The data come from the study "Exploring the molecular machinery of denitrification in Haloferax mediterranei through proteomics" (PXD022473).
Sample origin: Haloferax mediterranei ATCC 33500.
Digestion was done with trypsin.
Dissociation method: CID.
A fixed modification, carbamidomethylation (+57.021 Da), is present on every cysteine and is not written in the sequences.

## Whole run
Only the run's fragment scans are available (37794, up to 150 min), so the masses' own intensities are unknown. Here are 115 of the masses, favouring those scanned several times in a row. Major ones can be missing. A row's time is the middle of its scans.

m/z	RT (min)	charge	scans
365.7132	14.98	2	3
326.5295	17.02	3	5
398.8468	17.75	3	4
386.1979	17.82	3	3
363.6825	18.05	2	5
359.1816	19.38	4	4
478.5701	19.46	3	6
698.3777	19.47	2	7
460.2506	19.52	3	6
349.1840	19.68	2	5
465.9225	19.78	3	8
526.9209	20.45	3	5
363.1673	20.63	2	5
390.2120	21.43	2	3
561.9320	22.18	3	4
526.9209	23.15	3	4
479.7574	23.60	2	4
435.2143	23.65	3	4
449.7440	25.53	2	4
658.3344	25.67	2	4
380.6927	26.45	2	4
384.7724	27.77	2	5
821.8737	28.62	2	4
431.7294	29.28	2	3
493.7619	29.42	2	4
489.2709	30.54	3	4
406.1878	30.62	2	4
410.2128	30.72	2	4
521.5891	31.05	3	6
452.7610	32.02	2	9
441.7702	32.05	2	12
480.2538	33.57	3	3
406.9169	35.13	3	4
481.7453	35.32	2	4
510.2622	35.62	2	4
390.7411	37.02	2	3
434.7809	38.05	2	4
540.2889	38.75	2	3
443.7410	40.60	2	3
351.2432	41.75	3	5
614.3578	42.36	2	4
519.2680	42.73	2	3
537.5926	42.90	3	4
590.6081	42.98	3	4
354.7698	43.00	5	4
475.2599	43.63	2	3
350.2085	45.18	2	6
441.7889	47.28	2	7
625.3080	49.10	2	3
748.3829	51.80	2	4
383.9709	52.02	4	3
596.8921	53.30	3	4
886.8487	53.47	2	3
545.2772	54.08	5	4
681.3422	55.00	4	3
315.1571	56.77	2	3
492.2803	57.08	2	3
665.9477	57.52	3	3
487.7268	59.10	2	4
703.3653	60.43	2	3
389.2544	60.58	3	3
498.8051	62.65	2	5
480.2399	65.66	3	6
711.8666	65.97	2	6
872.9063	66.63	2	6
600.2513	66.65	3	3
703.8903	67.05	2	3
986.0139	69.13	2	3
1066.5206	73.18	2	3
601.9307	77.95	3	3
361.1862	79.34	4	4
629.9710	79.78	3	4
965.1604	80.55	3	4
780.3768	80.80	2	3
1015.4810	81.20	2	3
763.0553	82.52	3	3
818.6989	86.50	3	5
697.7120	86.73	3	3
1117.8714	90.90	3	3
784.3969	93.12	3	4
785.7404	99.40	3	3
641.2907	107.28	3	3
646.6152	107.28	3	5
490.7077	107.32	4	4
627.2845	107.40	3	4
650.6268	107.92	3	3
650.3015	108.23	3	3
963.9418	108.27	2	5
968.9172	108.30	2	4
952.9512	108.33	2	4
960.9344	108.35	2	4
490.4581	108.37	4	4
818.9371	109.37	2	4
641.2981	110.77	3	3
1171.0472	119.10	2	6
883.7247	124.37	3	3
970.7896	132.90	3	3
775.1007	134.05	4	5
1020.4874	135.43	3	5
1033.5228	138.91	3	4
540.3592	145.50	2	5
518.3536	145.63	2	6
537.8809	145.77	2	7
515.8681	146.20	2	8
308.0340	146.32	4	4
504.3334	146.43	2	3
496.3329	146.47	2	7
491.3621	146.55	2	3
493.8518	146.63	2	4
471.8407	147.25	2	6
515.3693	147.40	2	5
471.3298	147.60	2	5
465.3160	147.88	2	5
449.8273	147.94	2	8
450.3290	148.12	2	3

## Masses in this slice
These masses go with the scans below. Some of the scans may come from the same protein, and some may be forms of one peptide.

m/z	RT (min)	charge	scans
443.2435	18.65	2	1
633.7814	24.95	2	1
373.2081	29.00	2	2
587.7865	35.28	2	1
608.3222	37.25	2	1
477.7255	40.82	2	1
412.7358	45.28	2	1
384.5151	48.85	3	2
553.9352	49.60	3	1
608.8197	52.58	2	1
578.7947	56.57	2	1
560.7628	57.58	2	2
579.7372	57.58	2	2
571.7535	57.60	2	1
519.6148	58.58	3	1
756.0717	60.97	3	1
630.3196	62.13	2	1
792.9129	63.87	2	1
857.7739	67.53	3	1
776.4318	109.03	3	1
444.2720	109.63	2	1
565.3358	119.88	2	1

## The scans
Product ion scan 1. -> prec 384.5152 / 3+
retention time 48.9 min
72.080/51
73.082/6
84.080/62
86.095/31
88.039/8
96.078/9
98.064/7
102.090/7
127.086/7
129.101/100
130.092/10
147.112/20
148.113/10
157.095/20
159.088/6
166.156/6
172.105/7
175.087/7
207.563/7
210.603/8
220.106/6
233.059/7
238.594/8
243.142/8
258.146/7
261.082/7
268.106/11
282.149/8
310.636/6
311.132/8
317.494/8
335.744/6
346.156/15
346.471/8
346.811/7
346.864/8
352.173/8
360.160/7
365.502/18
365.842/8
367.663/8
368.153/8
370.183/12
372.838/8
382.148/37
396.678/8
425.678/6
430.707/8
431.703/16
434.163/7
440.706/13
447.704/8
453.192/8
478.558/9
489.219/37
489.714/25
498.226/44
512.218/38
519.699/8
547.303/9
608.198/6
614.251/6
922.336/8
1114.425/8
Explained peaks: none
Putative peptide: not identified

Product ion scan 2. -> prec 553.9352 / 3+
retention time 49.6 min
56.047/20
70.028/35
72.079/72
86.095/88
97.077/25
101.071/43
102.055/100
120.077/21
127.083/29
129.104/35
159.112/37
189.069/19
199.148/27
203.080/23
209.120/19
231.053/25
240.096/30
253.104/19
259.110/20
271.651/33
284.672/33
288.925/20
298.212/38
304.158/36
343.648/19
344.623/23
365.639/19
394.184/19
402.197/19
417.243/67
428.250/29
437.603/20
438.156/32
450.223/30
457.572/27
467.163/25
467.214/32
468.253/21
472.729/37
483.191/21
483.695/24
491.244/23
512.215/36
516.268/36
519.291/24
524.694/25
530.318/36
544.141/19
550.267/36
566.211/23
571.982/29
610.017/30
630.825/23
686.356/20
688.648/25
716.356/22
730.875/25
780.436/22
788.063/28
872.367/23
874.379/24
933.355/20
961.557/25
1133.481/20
Explained peaks: none
Putative peptide: no confident match

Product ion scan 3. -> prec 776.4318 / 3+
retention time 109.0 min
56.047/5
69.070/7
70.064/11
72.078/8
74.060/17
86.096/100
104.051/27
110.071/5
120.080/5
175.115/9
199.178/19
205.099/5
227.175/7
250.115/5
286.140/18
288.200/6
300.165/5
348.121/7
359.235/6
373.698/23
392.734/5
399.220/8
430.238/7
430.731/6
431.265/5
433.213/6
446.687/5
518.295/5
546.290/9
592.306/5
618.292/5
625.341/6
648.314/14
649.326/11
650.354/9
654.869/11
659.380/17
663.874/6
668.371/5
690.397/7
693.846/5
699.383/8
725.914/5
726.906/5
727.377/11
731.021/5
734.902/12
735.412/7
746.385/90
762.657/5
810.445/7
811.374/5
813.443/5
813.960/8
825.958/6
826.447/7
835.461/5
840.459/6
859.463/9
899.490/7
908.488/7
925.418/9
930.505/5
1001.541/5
Explained peaks:
| m/z | ion |
|---|---|
| 74.060 | y1(2+) |
| 592.306 | y6 |
| 649.326 | y7 |
| 746.385 | y8 |
| 373.698 | y8(2+) |
| 859.463 | y9 |
| 430.238 | y9(2+) |
| 930.505 | y10 |
| 1001.541 | y11 |
| 908.488 | y19(2+) |
| 227.175 | b2 |
| 399.220 | b4 |
| 659.380 | b6 |
| 663.874 | b13(2+) |
| 699.383 | b14(2+) |
| 734.902 | b15(2+) |
| 825.958 | y18-18(2+) |
| 826.447 | y18-17(2+) |
| 899.490 | y19-18(2+) |
| 654.869 | b13-18(2+) |
| 690.397 | b14-18(2+) |
| 725.914 | b15-18(2+) |
| 199.178 | a2 |
| 286.140 | internal LDG |
| 300.165 | internal AK[Carbamyl]G |
| 70.064 | imm. P |
| 86.096 | imm. L/I |
| 120.080 | imm. F |
Putative peptide: ILDGLFPIAK[Carbamyl]GGTAAIPGPFGSGK 0.35
From: A-type ATP synthase subunit A (atpA, I3R1D1), if the peptide is right

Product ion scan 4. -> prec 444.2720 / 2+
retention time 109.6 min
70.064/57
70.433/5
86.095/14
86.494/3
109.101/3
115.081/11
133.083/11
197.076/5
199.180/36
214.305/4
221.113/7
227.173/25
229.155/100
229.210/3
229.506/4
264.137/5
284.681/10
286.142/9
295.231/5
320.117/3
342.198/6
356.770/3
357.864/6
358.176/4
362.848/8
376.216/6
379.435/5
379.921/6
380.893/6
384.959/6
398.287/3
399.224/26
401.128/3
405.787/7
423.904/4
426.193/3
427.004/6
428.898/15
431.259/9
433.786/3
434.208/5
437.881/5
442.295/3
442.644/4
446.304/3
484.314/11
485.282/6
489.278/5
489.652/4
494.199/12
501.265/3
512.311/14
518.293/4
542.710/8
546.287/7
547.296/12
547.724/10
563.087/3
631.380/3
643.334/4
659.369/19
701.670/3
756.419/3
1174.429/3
Explained peaks:
| m/z | ion |
|---|---|
| 229.155 | y2 |
| 376.216 | y3 |
| 227.173 | b2 |
| 342.198 | b3 |
| 399.224 | b4 |
| 512.311 | b5 |
| 659.369 | b6 |
| 756.419 | b7 |
| 643.334 | y6-18 |
| 199.180 | a2 |
| 70.064 | imm. P |
| 86.095 | imm. L/I |
Putative peptide: ILDGLFPI 0.90
From: A-type ATP synthase subunit A (atpA, I3R1D1)

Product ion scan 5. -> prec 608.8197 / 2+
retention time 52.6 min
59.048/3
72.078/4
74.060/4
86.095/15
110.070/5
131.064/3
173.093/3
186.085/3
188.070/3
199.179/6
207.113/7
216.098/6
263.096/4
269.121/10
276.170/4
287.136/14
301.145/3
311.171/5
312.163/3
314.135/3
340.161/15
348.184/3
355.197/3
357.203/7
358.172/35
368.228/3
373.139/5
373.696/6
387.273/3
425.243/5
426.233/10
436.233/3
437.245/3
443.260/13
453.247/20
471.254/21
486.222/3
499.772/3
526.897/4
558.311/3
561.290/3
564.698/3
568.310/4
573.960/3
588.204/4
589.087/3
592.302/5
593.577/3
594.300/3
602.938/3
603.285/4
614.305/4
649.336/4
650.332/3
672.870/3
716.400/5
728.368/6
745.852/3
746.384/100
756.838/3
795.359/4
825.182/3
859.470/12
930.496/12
Explained peaks:
| m/z | ion |
|---|---|
| 348.184 | y4 |
| 592.302 | y6 |
| 649.336 | y7 |
| 746.384 | y8 |
| 373.696 | y8(2+) |
| 859.470 | y9 |
| 930.496 | y10 |
| 216.098 | b3 |
| 287.136 | b4 |
| 358.172 | b5 |
| 471.254 | b6 |
| 568.310 | b7 |
| 728.368 | y8-18 |
| 269.121 | b4-18 |
| 340.161 | b5-18 |
| 453.247 | b6-18 |
| 443.260 | a6 |
| 173.093 | internal TA |
| 74.060 | imm. T |
| 86.095 | imm. L/I |
Putative peptide: GGTAAIPGPFGSGK 0.99
From: A-type ATP synthase subunit A (atpA, I3R1D1)

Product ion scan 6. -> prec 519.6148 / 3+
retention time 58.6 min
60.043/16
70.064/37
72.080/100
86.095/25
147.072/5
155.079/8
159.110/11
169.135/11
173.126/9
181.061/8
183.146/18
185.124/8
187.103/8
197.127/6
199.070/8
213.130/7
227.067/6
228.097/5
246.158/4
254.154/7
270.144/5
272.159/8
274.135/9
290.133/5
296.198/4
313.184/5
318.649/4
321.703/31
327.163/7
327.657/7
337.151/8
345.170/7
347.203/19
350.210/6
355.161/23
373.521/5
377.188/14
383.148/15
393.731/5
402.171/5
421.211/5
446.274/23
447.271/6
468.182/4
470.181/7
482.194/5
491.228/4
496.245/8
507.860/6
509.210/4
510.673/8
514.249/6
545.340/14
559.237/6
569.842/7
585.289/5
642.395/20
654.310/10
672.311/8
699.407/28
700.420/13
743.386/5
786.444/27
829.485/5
Explained peaks:
| m/z | ion |
|---|---|
| 246.158 | y2 |
| 347.203 | y3 |
| 446.274 | y4 |
| 545.340 | y5 |
| 642.395 | y6 |
| 321.703 | y6(2+) |
| 699.407 | y7 |
| 350.210 | y7(2+) |
| 786.444 | y8 |
| 393.731 | y8(2+) |
| 514.249 | b5 |
| 585.289 | b6 |
| 672.311 | b7 |
| 313.184 | y6-17(2+) |
| 569.842 | y12-18(2+) |
| 227.067 | b2-18 |
| 383.148 | b4-18 |
| 496.245 | b5-18 |
| 654.310 | b7-18 |
| 169.135 | internal PV-28 |
| 197.127 | internal PV |
| 272.159 | internal IAS |
| 296.198 | internal PVV |
| 70.064 | imm. P |
| 72.080 | imm. V |
| 86.095 | imm. L/I |
Putative peptide: EDGVIASVSGPVVTAR 0.99
From: A-type ATP synthase subunit A (atpA, I3R1D1)

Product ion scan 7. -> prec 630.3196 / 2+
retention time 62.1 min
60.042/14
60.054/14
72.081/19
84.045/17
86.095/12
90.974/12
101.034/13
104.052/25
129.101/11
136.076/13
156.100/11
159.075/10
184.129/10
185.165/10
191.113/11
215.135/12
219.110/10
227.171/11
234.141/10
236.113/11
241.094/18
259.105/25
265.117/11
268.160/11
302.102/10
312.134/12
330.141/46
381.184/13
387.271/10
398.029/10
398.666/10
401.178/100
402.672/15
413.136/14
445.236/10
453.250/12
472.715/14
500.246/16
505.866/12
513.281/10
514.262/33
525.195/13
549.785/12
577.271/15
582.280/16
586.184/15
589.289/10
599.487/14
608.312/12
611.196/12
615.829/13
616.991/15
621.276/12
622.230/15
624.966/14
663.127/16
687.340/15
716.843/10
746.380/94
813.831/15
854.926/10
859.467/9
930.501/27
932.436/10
Explained peaks:
| m/z | ion |
|---|---|
| 746.380 | y8 |
| 859.467 | y9 |
| 930.501 | y10 |
| 101.034 | b1 |
| 259.105 | b3 |
| 330.141 | b4 |
| 401.178 | b5 |
| 514.262 | b6 |
| 129.101 | y1-18 |
| 241.094 | b3-18 |
| 312.134 | b4-18 |
| 86.095 | imm. L/I |
Putative peptide: [Carbamyl]-GGTAAIPGPFGSGK 0.40
From: A-type ATP synthase subunit A (atpA, I3R1D1), if the peptide is right

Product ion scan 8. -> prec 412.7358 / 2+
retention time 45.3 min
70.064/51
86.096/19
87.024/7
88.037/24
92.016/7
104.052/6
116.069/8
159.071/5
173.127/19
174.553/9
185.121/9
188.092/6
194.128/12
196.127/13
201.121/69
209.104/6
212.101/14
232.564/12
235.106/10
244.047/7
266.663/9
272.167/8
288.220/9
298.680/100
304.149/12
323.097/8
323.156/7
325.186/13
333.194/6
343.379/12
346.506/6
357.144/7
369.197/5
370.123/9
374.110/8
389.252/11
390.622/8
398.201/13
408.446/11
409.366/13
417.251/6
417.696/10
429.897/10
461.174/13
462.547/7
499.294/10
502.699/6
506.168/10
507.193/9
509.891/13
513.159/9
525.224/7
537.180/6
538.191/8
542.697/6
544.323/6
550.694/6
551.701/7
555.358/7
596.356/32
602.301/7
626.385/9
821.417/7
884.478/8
Explained peaks:
| m/z | ion |
|---|---|
| 272.167 | y2 |
| 499.294 | y4 |
| 596.356 | y5 |
| 298.680 | y5(2+) |
| 201.121 | a2 |
| 325.186 | internal LPN |
| 70.064 | imm. P |
| 86.096 | imm. L/I |
Putative peptide: DLPNIPR 0.75
From: DUF7322 domain-containing protein (HFX_0824, I3R2T6), if the peptide is right

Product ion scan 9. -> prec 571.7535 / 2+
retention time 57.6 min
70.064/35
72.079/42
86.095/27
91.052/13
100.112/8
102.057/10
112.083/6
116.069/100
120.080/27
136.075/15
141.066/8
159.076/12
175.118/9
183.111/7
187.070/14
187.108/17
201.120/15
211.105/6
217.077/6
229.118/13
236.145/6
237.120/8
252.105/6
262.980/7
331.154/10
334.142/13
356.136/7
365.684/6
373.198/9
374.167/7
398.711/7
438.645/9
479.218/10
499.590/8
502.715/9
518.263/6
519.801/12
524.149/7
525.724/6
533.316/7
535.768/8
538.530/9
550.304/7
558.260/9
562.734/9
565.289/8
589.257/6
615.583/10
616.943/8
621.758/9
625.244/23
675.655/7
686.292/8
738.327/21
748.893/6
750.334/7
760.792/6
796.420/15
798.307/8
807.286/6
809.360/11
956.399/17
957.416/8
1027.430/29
Explained peaks:
| m/z | ion |
|---|---|
| 116.069 | y1 |
| 187.108 | y2 |
| 625.244 | y6 |
| 738.327 | y7 |
| 809.360 | y8 |
| 187.070 | b2 |
| 334.142 | b3 |
| 518.263 | b5 |
| 956.399 | b9 |
| 1027.430 | b10 |
| 159.076 | a2 |
| 70.064 | imm. P |
| 86.095 | imm. L/I |
| 120.080 | imm. F |
Putative peptide: ADFAIETGEAP plus a sodium ion in place of a proton (+21.982 Da), site not determined 0.90
From: (2Fe-2S)-binding protein (fdx, I3R5R2)

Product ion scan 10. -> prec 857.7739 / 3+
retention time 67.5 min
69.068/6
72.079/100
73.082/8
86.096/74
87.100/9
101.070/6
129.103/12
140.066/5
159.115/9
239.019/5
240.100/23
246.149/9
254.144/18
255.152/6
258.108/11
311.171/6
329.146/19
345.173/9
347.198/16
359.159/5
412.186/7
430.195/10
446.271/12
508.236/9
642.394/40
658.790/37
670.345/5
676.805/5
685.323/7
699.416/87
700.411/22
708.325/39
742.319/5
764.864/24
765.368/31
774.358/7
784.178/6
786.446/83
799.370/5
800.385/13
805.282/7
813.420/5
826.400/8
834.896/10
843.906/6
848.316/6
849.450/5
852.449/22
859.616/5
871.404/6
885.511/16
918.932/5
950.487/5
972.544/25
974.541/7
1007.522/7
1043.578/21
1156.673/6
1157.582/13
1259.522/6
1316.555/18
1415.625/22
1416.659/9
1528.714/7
Relative to scan 6, the neutral mass is about 1014.48 Da heavier. The peaks in common include that scan's y3, y4, y6, y7 and y8. Moved by the same mass: that scan's b5 to 1528.714 (b14 here).
Explained peaks:
| m/z | ion |
|---|---|
| 347.198 | y3 |
| 446.271 | y4 |
| 642.394 | y6 |
| 699.416 | y7 |
| 786.446 | y8 |
| 885.511 | y9 |
| 972.544 | y10 |
| 1043.578 | y11 |
| 1156.673 | y12 |
| 1007.522 | y20(2+) |
| 1157.582 | y23(2+) |
| 258.108 | b2 |
| 329.146 | b3 |
| 430.195 | b4 |
| 508.236 | b9(2+) |
| 1316.555 | b12 |
| 658.790 | b12(2+) |
| 1415.625 | b13 |
| 708.325 | b13(2+) |
| 1528.714 | b14 |
| 764.864 | b14(2+) |
| 800.385 | b15(2+) |
| 843.906 | b16(2+) |
| 240.100 | b2-18 |
| 412.186 | b4-18 |
| 834.896 | b16-18(2+) |
| 72.079 | imm. V |
| 86.096 | imm. L/I |
| 101.070 | imm. Q |
| 73.082 | imm. V M+1 |
| 87.100 | imm. L/I M+1 |
| 765.368 | b14(2+) M+1 |
Putative peptide: [Acetyl]-SQATQDSVREDGVIASVSGPVVTAR 0.99
From: A-type ATP synthase subunit A (atpA, I3R1D1)

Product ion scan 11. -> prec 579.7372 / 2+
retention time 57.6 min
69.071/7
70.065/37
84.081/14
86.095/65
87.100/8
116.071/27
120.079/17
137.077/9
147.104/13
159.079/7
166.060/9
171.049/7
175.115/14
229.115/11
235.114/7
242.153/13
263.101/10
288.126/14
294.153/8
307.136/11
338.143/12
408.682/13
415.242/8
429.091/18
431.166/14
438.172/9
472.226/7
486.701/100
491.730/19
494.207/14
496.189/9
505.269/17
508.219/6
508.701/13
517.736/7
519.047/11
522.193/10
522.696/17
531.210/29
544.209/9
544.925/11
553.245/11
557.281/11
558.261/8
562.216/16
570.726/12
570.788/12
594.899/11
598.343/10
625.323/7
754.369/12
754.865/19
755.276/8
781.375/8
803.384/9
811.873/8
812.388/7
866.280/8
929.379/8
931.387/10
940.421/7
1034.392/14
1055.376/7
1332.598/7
Explained peaks:
| m/z | ion |
|---|---|
| 116.071 | y1 |
| 159.079 | a2 |
| 570.726 | prec-18(2+) |
| 70.065 | imm. P |
| 86.095 | imm. L/I |
| 120.079 | imm. F |
Putative peptide: ADFAIETGEAP and a calcium ion in place of two protons (+37.947 Da), position not fixed by the fragments 0.40
From: (2Fe-2S)-binding protein (fdx, I3R5R2), if the peptide is right

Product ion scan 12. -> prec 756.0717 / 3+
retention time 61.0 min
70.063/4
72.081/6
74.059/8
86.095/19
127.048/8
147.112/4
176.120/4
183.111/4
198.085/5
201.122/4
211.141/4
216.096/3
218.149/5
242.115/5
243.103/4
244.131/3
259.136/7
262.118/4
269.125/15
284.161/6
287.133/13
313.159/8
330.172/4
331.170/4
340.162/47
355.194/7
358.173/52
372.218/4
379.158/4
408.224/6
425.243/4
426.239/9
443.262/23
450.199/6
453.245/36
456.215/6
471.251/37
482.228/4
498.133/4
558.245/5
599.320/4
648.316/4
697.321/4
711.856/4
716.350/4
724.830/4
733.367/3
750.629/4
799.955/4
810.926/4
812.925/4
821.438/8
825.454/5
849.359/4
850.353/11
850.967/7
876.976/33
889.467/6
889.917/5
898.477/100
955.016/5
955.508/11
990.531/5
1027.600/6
Explained peaks:
| m/z | ion |
|---|---|
| 147.112 | y1 |
| 74.059 | y1(2+) |
| 218.149 | y2 |
| 825.454 | y7 |
| 821.438 | y15(2+) |
| 898.477 | y17(2+) |
| 955.016 | y18(2+) |
| 990.531 | y19(2+) |
| 216.096 | b3 |
| 287.133 | b4 |
| 358.173 | b5 |
| 471.251 | b6 |
| 201.122 | y2-17 |
| 812.925 | y15-17(2+) |
| 889.467 | y17-18(2+) |
| 198.085 | b3-18 |
| 269.125 | b4-18 |
| 340.162 | b5-18 |
| 453.245 | b6-18 |
| 443.262 | a6 |
| 211.141 | internal IP |
| 70.063 | imm. P |
| 72.081 | imm. V |
| 86.095 | imm. L/I |
Putative peptide: GGTAAIPGPFGSGK[Carbamyl]TVTQHQLAK 0.25
From: A-type ATP synthase subunit A (atpA, I3R1D1), if the peptide is right

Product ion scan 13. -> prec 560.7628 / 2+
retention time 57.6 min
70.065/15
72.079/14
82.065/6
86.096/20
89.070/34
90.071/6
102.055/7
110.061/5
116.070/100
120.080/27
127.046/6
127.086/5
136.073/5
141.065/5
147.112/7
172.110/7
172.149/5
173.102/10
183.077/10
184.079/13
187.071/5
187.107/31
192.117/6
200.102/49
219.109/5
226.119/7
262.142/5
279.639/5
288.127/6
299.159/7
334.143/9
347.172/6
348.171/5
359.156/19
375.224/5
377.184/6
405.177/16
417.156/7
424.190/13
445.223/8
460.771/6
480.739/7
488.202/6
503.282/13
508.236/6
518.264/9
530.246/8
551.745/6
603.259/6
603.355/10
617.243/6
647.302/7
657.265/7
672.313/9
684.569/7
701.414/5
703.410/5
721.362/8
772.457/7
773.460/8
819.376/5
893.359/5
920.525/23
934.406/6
Relative to scan 9, this peptide measures about 21.98 Da lighter. Recurring here: that scan's b2, b3, b5, y1 and y2. Moved by the same mass: scan 9's b9 to 934.406, y6 to 603.259.
Explained peaks:
| m/z | ion |
|---|---|
| 116.070 | y1 |
| 187.107 | y2 |
| 603.259 | y6 |
| 187.071 | b2 |
| 334.143 | b3 |
| 405.177 | b4 |
| 518.264 | b5 |
| 647.302 | b6 |
| 934.406 | b9 |
| 377.184 | a4 |
| 551.745 | prec-18(2+) |
| 359.156 | internal TGEA |
| 70.065 | imm. P |
| 86.096 | imm. L/I |
| 102.055 | imm. E |
| 120.080 | imm. F |
Putative peptide: ADFAIETGEAP 0.99
From: (2Fe-2S)-binding protein (fdx, I3R5R2)

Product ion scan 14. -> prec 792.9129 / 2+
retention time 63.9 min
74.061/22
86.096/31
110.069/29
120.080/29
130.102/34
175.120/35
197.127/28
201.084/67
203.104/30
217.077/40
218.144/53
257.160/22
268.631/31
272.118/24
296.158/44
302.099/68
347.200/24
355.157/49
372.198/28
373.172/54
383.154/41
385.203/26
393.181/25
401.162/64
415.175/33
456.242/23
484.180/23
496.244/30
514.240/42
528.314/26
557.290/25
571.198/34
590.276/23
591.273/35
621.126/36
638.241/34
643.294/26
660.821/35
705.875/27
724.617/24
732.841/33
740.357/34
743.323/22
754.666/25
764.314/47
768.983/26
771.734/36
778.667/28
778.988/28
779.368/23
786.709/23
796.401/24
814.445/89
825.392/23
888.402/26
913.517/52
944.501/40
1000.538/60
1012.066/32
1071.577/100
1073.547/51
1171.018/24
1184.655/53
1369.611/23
Explained peaks:
| m/z | ion |
|---|---|
| 175.120 | y1 |
| 347.200 | y3 |
| 814.445 | y8 |
| 913.517 | y9 |
| 1000.538 | y10 |
| 1071.577 | y11 |
| 1184.655 | y12 |
| 302.099 | b3 |
| 401.162 | b4 |
| 528.314 | y5-17 |
| 383.154 | b4-18 |
| 496.244 | b5-18 |
| 373.172 | a4 |
| 74.061 | imm. T |
| 86.096 | imm. L/I |
Putative peptide: EDGVIASVS[Formyl]GPVVTAR 0.80
From: A-type ATP synthase subunit A (atpA, I3R1D1), if the peptide is right

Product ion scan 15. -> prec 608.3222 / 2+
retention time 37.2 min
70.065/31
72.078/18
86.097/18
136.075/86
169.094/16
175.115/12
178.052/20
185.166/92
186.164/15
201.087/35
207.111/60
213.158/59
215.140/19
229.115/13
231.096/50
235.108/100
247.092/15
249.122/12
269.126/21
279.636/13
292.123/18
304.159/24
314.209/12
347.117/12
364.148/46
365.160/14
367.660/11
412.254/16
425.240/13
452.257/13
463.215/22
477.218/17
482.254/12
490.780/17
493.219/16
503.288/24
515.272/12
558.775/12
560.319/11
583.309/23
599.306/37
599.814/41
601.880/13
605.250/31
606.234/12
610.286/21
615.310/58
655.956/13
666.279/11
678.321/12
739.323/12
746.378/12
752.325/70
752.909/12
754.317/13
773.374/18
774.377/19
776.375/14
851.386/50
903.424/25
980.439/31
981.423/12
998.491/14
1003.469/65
Explained peaks:
| m/z | ion |
|---|---|
| 615.310 | y5 |
| 773.374 | y7 |
| 1003.469 | y9 |
| 558.775 | y10(2+) |
| 213.158 | b2 |
| 314.209 | b3 |
| 425.240 | b4-18 |
| 482.254 | b5-18 |
| 583.309 | b6-18 |
| 185.166 | a2 |
| 599.306 | prec-18(2+) |
| 70.065 | imm. P |
| 72.078 | imm. V |
| 86.097 | imm. L/I |
| 599.814 | prec-18(2+) M+1 |
Putative peptide: VLTEGTPDDIR 0.90
From: Probable branched-chain amino acid transport ATP-binding protein LivG (livG, I3R8C6)

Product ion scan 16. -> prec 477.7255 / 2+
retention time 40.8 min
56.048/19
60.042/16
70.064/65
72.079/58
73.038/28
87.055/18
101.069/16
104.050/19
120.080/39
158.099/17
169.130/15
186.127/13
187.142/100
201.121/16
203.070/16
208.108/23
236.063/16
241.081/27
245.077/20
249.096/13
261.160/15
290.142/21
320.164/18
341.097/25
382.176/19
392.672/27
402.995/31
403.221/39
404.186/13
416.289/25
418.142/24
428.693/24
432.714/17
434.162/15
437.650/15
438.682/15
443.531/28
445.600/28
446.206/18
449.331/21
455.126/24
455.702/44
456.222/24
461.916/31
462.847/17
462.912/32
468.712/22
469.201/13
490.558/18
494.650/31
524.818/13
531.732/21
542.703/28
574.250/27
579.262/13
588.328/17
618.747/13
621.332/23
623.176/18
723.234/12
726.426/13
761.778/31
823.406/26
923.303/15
Explained peaks:
| m/z | ion |
|---|---|
| 290.142 | y2 |
| 621.332 | y5 |
| 823.406 | y7 |
| 468.712 | prec-18(2+) |
| 469.201 | prec-17(2+) |
| 104.050 | imm. M |
| 120.080 | imm. F |
Putative peptide: MDSAFLDR 0.90
From: A-type ATP synthase subunit A (atpA, I3R1D1)

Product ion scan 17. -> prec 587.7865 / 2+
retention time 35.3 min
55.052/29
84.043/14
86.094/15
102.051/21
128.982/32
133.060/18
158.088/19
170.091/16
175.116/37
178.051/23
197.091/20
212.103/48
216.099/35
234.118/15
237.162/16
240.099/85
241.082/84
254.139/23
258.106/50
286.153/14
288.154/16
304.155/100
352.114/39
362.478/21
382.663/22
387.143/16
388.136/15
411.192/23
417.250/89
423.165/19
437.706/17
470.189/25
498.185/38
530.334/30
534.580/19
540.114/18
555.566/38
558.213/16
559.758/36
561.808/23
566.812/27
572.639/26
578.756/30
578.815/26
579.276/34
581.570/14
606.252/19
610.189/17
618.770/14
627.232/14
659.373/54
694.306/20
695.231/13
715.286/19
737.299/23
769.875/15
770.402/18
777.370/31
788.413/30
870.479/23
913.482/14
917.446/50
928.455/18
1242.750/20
Explained peaks:
| m/z | ion |
|---|---|
| 175.116 | y1 |
| 417.250 | y3 |
| 530.334 | y4 |
| 659.373 | y5 |
| 788.413 | y6 |
| 917.446 | y7 |
| 258.106 | b2 |
| 286.153 | y2-18 |
| 770.402 | y6-18 |
| 240.099 | b2-18 |
| 241.082 | b2-17 |
| 498.185 | b4-18 |
| 627.232 | b5-18 |
| 579.276 | prec-17(2+) |
| 388.136 | internal EEE |
| 84.043 | imm. E-18 |
| 86.094 | imm. L/I |
Putative peptide: EQEEELLER 0.99
From: Probable branched-chain amino acid transport ATP-binding protein LivG (livG, I3R8C6)

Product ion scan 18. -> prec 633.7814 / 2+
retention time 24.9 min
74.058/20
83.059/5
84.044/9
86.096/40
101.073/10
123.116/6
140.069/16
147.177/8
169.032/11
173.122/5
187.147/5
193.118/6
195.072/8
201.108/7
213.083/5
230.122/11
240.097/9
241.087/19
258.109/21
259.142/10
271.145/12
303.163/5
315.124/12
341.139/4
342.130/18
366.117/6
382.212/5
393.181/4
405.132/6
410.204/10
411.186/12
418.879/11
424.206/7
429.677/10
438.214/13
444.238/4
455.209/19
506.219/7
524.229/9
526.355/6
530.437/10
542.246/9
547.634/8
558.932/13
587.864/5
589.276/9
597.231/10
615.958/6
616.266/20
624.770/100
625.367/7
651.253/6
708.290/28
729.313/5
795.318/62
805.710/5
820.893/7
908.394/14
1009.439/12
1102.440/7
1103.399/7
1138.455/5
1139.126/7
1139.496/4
Explained peaks:
| m/z | ion |
|---|---|
| 393.181 | y3 |
| 651.253 | y5 |
| 708.290 | y6 |
| 795.318 | y7 |
| 908.394 | y8 |
| 1009.439 | y9 |
| 258.109 | b2 |
| 240.097 | b2-18 |
| 341.139 | b3-18 |
| 342.130 | b3-17 |
| 455.209 | b4-17 |
| 542.246 | b5-17 |
| 1102.440 | b10-18 |
| 1103.399 | b10-17 |
| 624.770 | prec-18(2+) |
| 84.044 | imm. E-18 |
| 86.096 | imm. L/I |
Putative peptide: QETLSGEEMDK 0.99
From: (2Fe-2S)-binding protein (fdx, I3R5R2)

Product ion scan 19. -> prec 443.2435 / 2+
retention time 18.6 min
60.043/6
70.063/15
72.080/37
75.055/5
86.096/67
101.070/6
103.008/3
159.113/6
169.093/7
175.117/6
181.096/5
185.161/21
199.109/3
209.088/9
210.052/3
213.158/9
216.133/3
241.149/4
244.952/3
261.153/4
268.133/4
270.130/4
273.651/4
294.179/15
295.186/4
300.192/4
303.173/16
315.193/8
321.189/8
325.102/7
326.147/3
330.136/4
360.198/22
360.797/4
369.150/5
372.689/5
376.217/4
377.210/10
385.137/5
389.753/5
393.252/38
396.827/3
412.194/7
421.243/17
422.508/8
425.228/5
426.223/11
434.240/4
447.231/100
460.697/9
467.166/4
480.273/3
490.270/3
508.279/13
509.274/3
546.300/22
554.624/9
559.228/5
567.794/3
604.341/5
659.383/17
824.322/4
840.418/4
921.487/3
Explained peaks:
| m/z | ion |
|---|---|
| 175.117 | y1 |
| 303.173 | y2 |
| 360.198 | y3 |
| 447.231 | y4 |
| 546.300 | y5 |
| 273.651 | y5(2+) |
| 659.383 | y6 |
| 321.189 | y6-18(2+) |
| 209.088 | b2-18 |
| 421.243 | b4-18 |
| 508.279 | b5-18 |
| 199.109 | a2 |
| 434.240 | prec-18(2+) |
| 213.158 | internal LV |
| 300.192 | internal LVS |
| 70.063 | imm. P |
| 72.080 | imm. V |
| 86.096 | imm. L/I |
| 101.070 | imm. Q |
Putative peptide: EPLVSGQR 0.99
From: A-type ATP synthase subunit A (atpA, I3R1D1)

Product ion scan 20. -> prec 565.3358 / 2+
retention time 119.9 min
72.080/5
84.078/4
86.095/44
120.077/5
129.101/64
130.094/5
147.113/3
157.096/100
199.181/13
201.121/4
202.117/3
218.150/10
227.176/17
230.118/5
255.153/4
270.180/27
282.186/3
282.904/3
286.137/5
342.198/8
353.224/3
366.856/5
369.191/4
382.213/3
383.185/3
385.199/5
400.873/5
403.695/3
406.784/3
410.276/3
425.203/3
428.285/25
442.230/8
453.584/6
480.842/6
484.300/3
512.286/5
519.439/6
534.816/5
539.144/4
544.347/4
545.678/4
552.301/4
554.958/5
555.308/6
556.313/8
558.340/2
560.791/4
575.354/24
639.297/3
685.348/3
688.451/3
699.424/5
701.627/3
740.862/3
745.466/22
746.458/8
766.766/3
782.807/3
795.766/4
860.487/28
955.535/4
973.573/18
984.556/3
Explained peaks:
| m/z | ion |
|---|---|
| 147.113 | y1 |
| 218.150 | y2 |
| 428.285 | y4 |
| 575.354 | y5 |
| 688.451 | y6 |
| 745.466 | y7 |
| 860.487 | y8 |
| 973.573 | y9 |
| 157.096 | b1 |
| 270.180 | b2 |
| 442.230 | b4 |
| 555.308 | b5 |
| 201.121 | y2-17 |
| 410.276 | y4-18 |
| 129.101 | a1 |
| 286.137 | internal LDG |
| 86.095 | imm. L/I |
Putative peptide: [Carbamyl]-ILDGLFPIAK 0.90
From: A-type ATP synthase subunit A (atpA, I3R1D1)

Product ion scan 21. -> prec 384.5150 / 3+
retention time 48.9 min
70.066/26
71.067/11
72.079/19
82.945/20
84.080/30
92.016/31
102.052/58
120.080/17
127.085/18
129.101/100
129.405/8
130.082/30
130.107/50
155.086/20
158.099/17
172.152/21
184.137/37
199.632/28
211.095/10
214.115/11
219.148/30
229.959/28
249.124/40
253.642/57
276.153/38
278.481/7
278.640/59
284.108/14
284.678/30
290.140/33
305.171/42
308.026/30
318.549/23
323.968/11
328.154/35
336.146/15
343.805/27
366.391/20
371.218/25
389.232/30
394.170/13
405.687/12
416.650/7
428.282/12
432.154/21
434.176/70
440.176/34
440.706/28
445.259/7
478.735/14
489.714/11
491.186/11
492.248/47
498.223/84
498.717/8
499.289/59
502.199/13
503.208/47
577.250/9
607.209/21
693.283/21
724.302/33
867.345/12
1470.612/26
Explained peaks:
| m/z | ion |
|---|---|
| 276.153 | y2 |
| 389.232 | y3 |
| 328.154 | y5(2+) |
| 440.706 | y8(2+) |
| 498.223 | y9(2+) |
| 489.714 | y9-17(2+) |
| 129.101 | a2 |
| 70.066 | imm. P |
| 72.079 | imm. V |
| 84.080 | imm. K-17 |
Putative peptide: GVDAPGIDLEK, carrying a calcium ion in place of two protons (+37.947 Da) at an undetermined site 0.90
From: A-type ATP synthase subunit A (atpA, I3R1D1)

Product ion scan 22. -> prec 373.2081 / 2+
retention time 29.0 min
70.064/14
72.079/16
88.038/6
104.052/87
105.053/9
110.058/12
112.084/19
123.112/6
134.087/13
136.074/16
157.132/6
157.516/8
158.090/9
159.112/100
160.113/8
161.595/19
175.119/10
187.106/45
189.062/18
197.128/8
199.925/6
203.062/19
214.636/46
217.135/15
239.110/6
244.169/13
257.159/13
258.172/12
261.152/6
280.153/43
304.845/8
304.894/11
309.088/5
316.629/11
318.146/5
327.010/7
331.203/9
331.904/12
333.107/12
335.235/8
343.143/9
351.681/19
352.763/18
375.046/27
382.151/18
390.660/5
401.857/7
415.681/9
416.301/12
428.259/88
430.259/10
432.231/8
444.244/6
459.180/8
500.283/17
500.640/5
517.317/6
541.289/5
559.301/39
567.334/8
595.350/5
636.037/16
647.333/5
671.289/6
Explained peaks:
| m/z | ion |
|---|---|
| 175.119 | y1 |
| 331.203 | y3 |
| 428.259 | y4 |
| 214.636 | y4(2+) |
| 559.301 | y5 |
| 280.153 | y5(2+) |
| 187.106 | b2 |
| 318.146 | b3 |
| 158.090 | y1-17 |
| 257.159 | y2-17 |
| 159.112 | a2 |
| 70.064 | imm. P |
| 72.079 | imm. V |
| 104.052 | imm. M |
Putative peptide: SVMPGVR 0.95
From: Probable branched-chain amino acid transport ATP-binding protein LivG (livG, I3R8C6)

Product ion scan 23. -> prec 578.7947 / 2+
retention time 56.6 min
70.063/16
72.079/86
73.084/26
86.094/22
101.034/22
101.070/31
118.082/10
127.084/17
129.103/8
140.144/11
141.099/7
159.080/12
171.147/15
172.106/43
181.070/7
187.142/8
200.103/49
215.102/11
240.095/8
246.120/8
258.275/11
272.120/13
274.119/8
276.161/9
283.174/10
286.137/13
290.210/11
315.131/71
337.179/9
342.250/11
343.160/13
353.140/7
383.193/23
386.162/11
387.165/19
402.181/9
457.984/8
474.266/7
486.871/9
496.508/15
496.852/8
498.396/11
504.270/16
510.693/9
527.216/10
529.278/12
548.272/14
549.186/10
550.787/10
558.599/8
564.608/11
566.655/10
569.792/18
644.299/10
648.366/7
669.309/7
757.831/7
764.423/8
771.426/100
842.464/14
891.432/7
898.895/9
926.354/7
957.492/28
Explained peaks:
| m/z | ion |
|---|---|
| 276.161 | y2 |
| 504.270 | y4 |
| 771.426 | y7 |
| 842.464 | y8 |
| 957.492 | y9 |
| 101.034 | b1 |
| 200.103 | b2 |
| 315.131 | b3 |
| 386.162 | b4 |
| 129.103 | y1-18 |
| 172.106 | a2 |
| 569.792 | prec-18(2+) |
| 215.102 | internal VD |
| 383.193 | internal VDAP |
| 70.063 | imm. P |
| 72.079 | imm. V |
| 86.094 | imm. L/I |
Putative peptide: [Carbamyl]-GVDAPGIDLEK 0.80
From: A-type ATP synthase subunit A (atpA, I3R1D1), if the peptide is right

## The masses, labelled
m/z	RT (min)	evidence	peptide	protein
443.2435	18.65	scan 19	EPLVSGQR	atpA
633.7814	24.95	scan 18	QETLSGEEMDK	fdx
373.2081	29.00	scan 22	SVMPGVR	livG
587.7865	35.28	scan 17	EQEEELLER	livG
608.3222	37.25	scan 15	VLTEGTPDDIR	livG
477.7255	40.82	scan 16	MDSAFLDR	atpA
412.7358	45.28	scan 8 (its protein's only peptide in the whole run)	DLPNIPR (uncertain)	DUF7322 domain-containing protein (I3R2T6), if the peptide is right (rests on one peptide)
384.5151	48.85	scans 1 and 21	GVDAPGIDLEK with a calcium ion in place of two protons (+37.947 Da) (unlocalised)	atpA
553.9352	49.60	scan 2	no label	-
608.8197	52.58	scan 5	GGTAAIPGPFGSGK	atpA
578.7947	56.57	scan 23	[Carbamyl]-GVDAPGIDLEK (uncertain)	atpA, if the peptide is right
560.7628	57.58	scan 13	ADFAIETGEAP	fdx
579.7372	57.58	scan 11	ADFAIETGEAP with a calcium ion in place of two protons (+37.947 Da); the site is not settled (only a guess)	fdx, if the peptide is right
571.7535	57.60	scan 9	ADFAIETGEAP and a sodium ion in place of a proton (+21.982 Da), position not fixed by the fragments	fdx
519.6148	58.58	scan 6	EDGVIASVSGPVVTAR	atpA
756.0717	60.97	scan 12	GGTAAIPGPFGSGK[Carbamyl]TVTQHQLAK (only a guess)	atpA, if the peptide is right
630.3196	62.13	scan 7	[Carbamyl]-GGTAAIPGPFGSGK (only a guess)	atpA, if the peptide is right
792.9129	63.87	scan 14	EDGVIASVS[Formyl]GPVVTAR (uncertain)	atpA, if the peptide is right
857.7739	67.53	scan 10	[Acetyl]-SQATQDSVREDGVIASVSGPVVTAR	atpA
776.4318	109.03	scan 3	ILDGLFPIAK[Carbamyl]GGTAAIPGPFGSGK (only a guess)	atpA, if the peptide is right
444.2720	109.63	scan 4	ILDGLFPI	atpA
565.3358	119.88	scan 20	[Carbamyl]-ILDGLFPIAK	atpA

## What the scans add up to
- Scans 4, 5, 6, 10, 16, 19, 20 and 21: 8 peptides of A-type ATP synthase subunit A (atpA, I3R1D1). These scans cover residues 2-26, 106-124 and 213-244 of its 586 residues. Scans 3, 7, 12, 14 and 23 may belong here too.
- Scans 9, 13 and 18: 2 peptides of (2Fe-2S)-binding protein (fdx, I3R5R2). These scans cover residues 162-172 and 184-194 of its 194 residues. Scan 11 may belong here too.
- Scans 15, 17 and 22: 3 peptides of Probable branched-chain amino acid transport ATP-binding protein LivG (livG, I3R8C6). These scans cover residues 146-152, 157-165 and 263-273 of its 287 residues.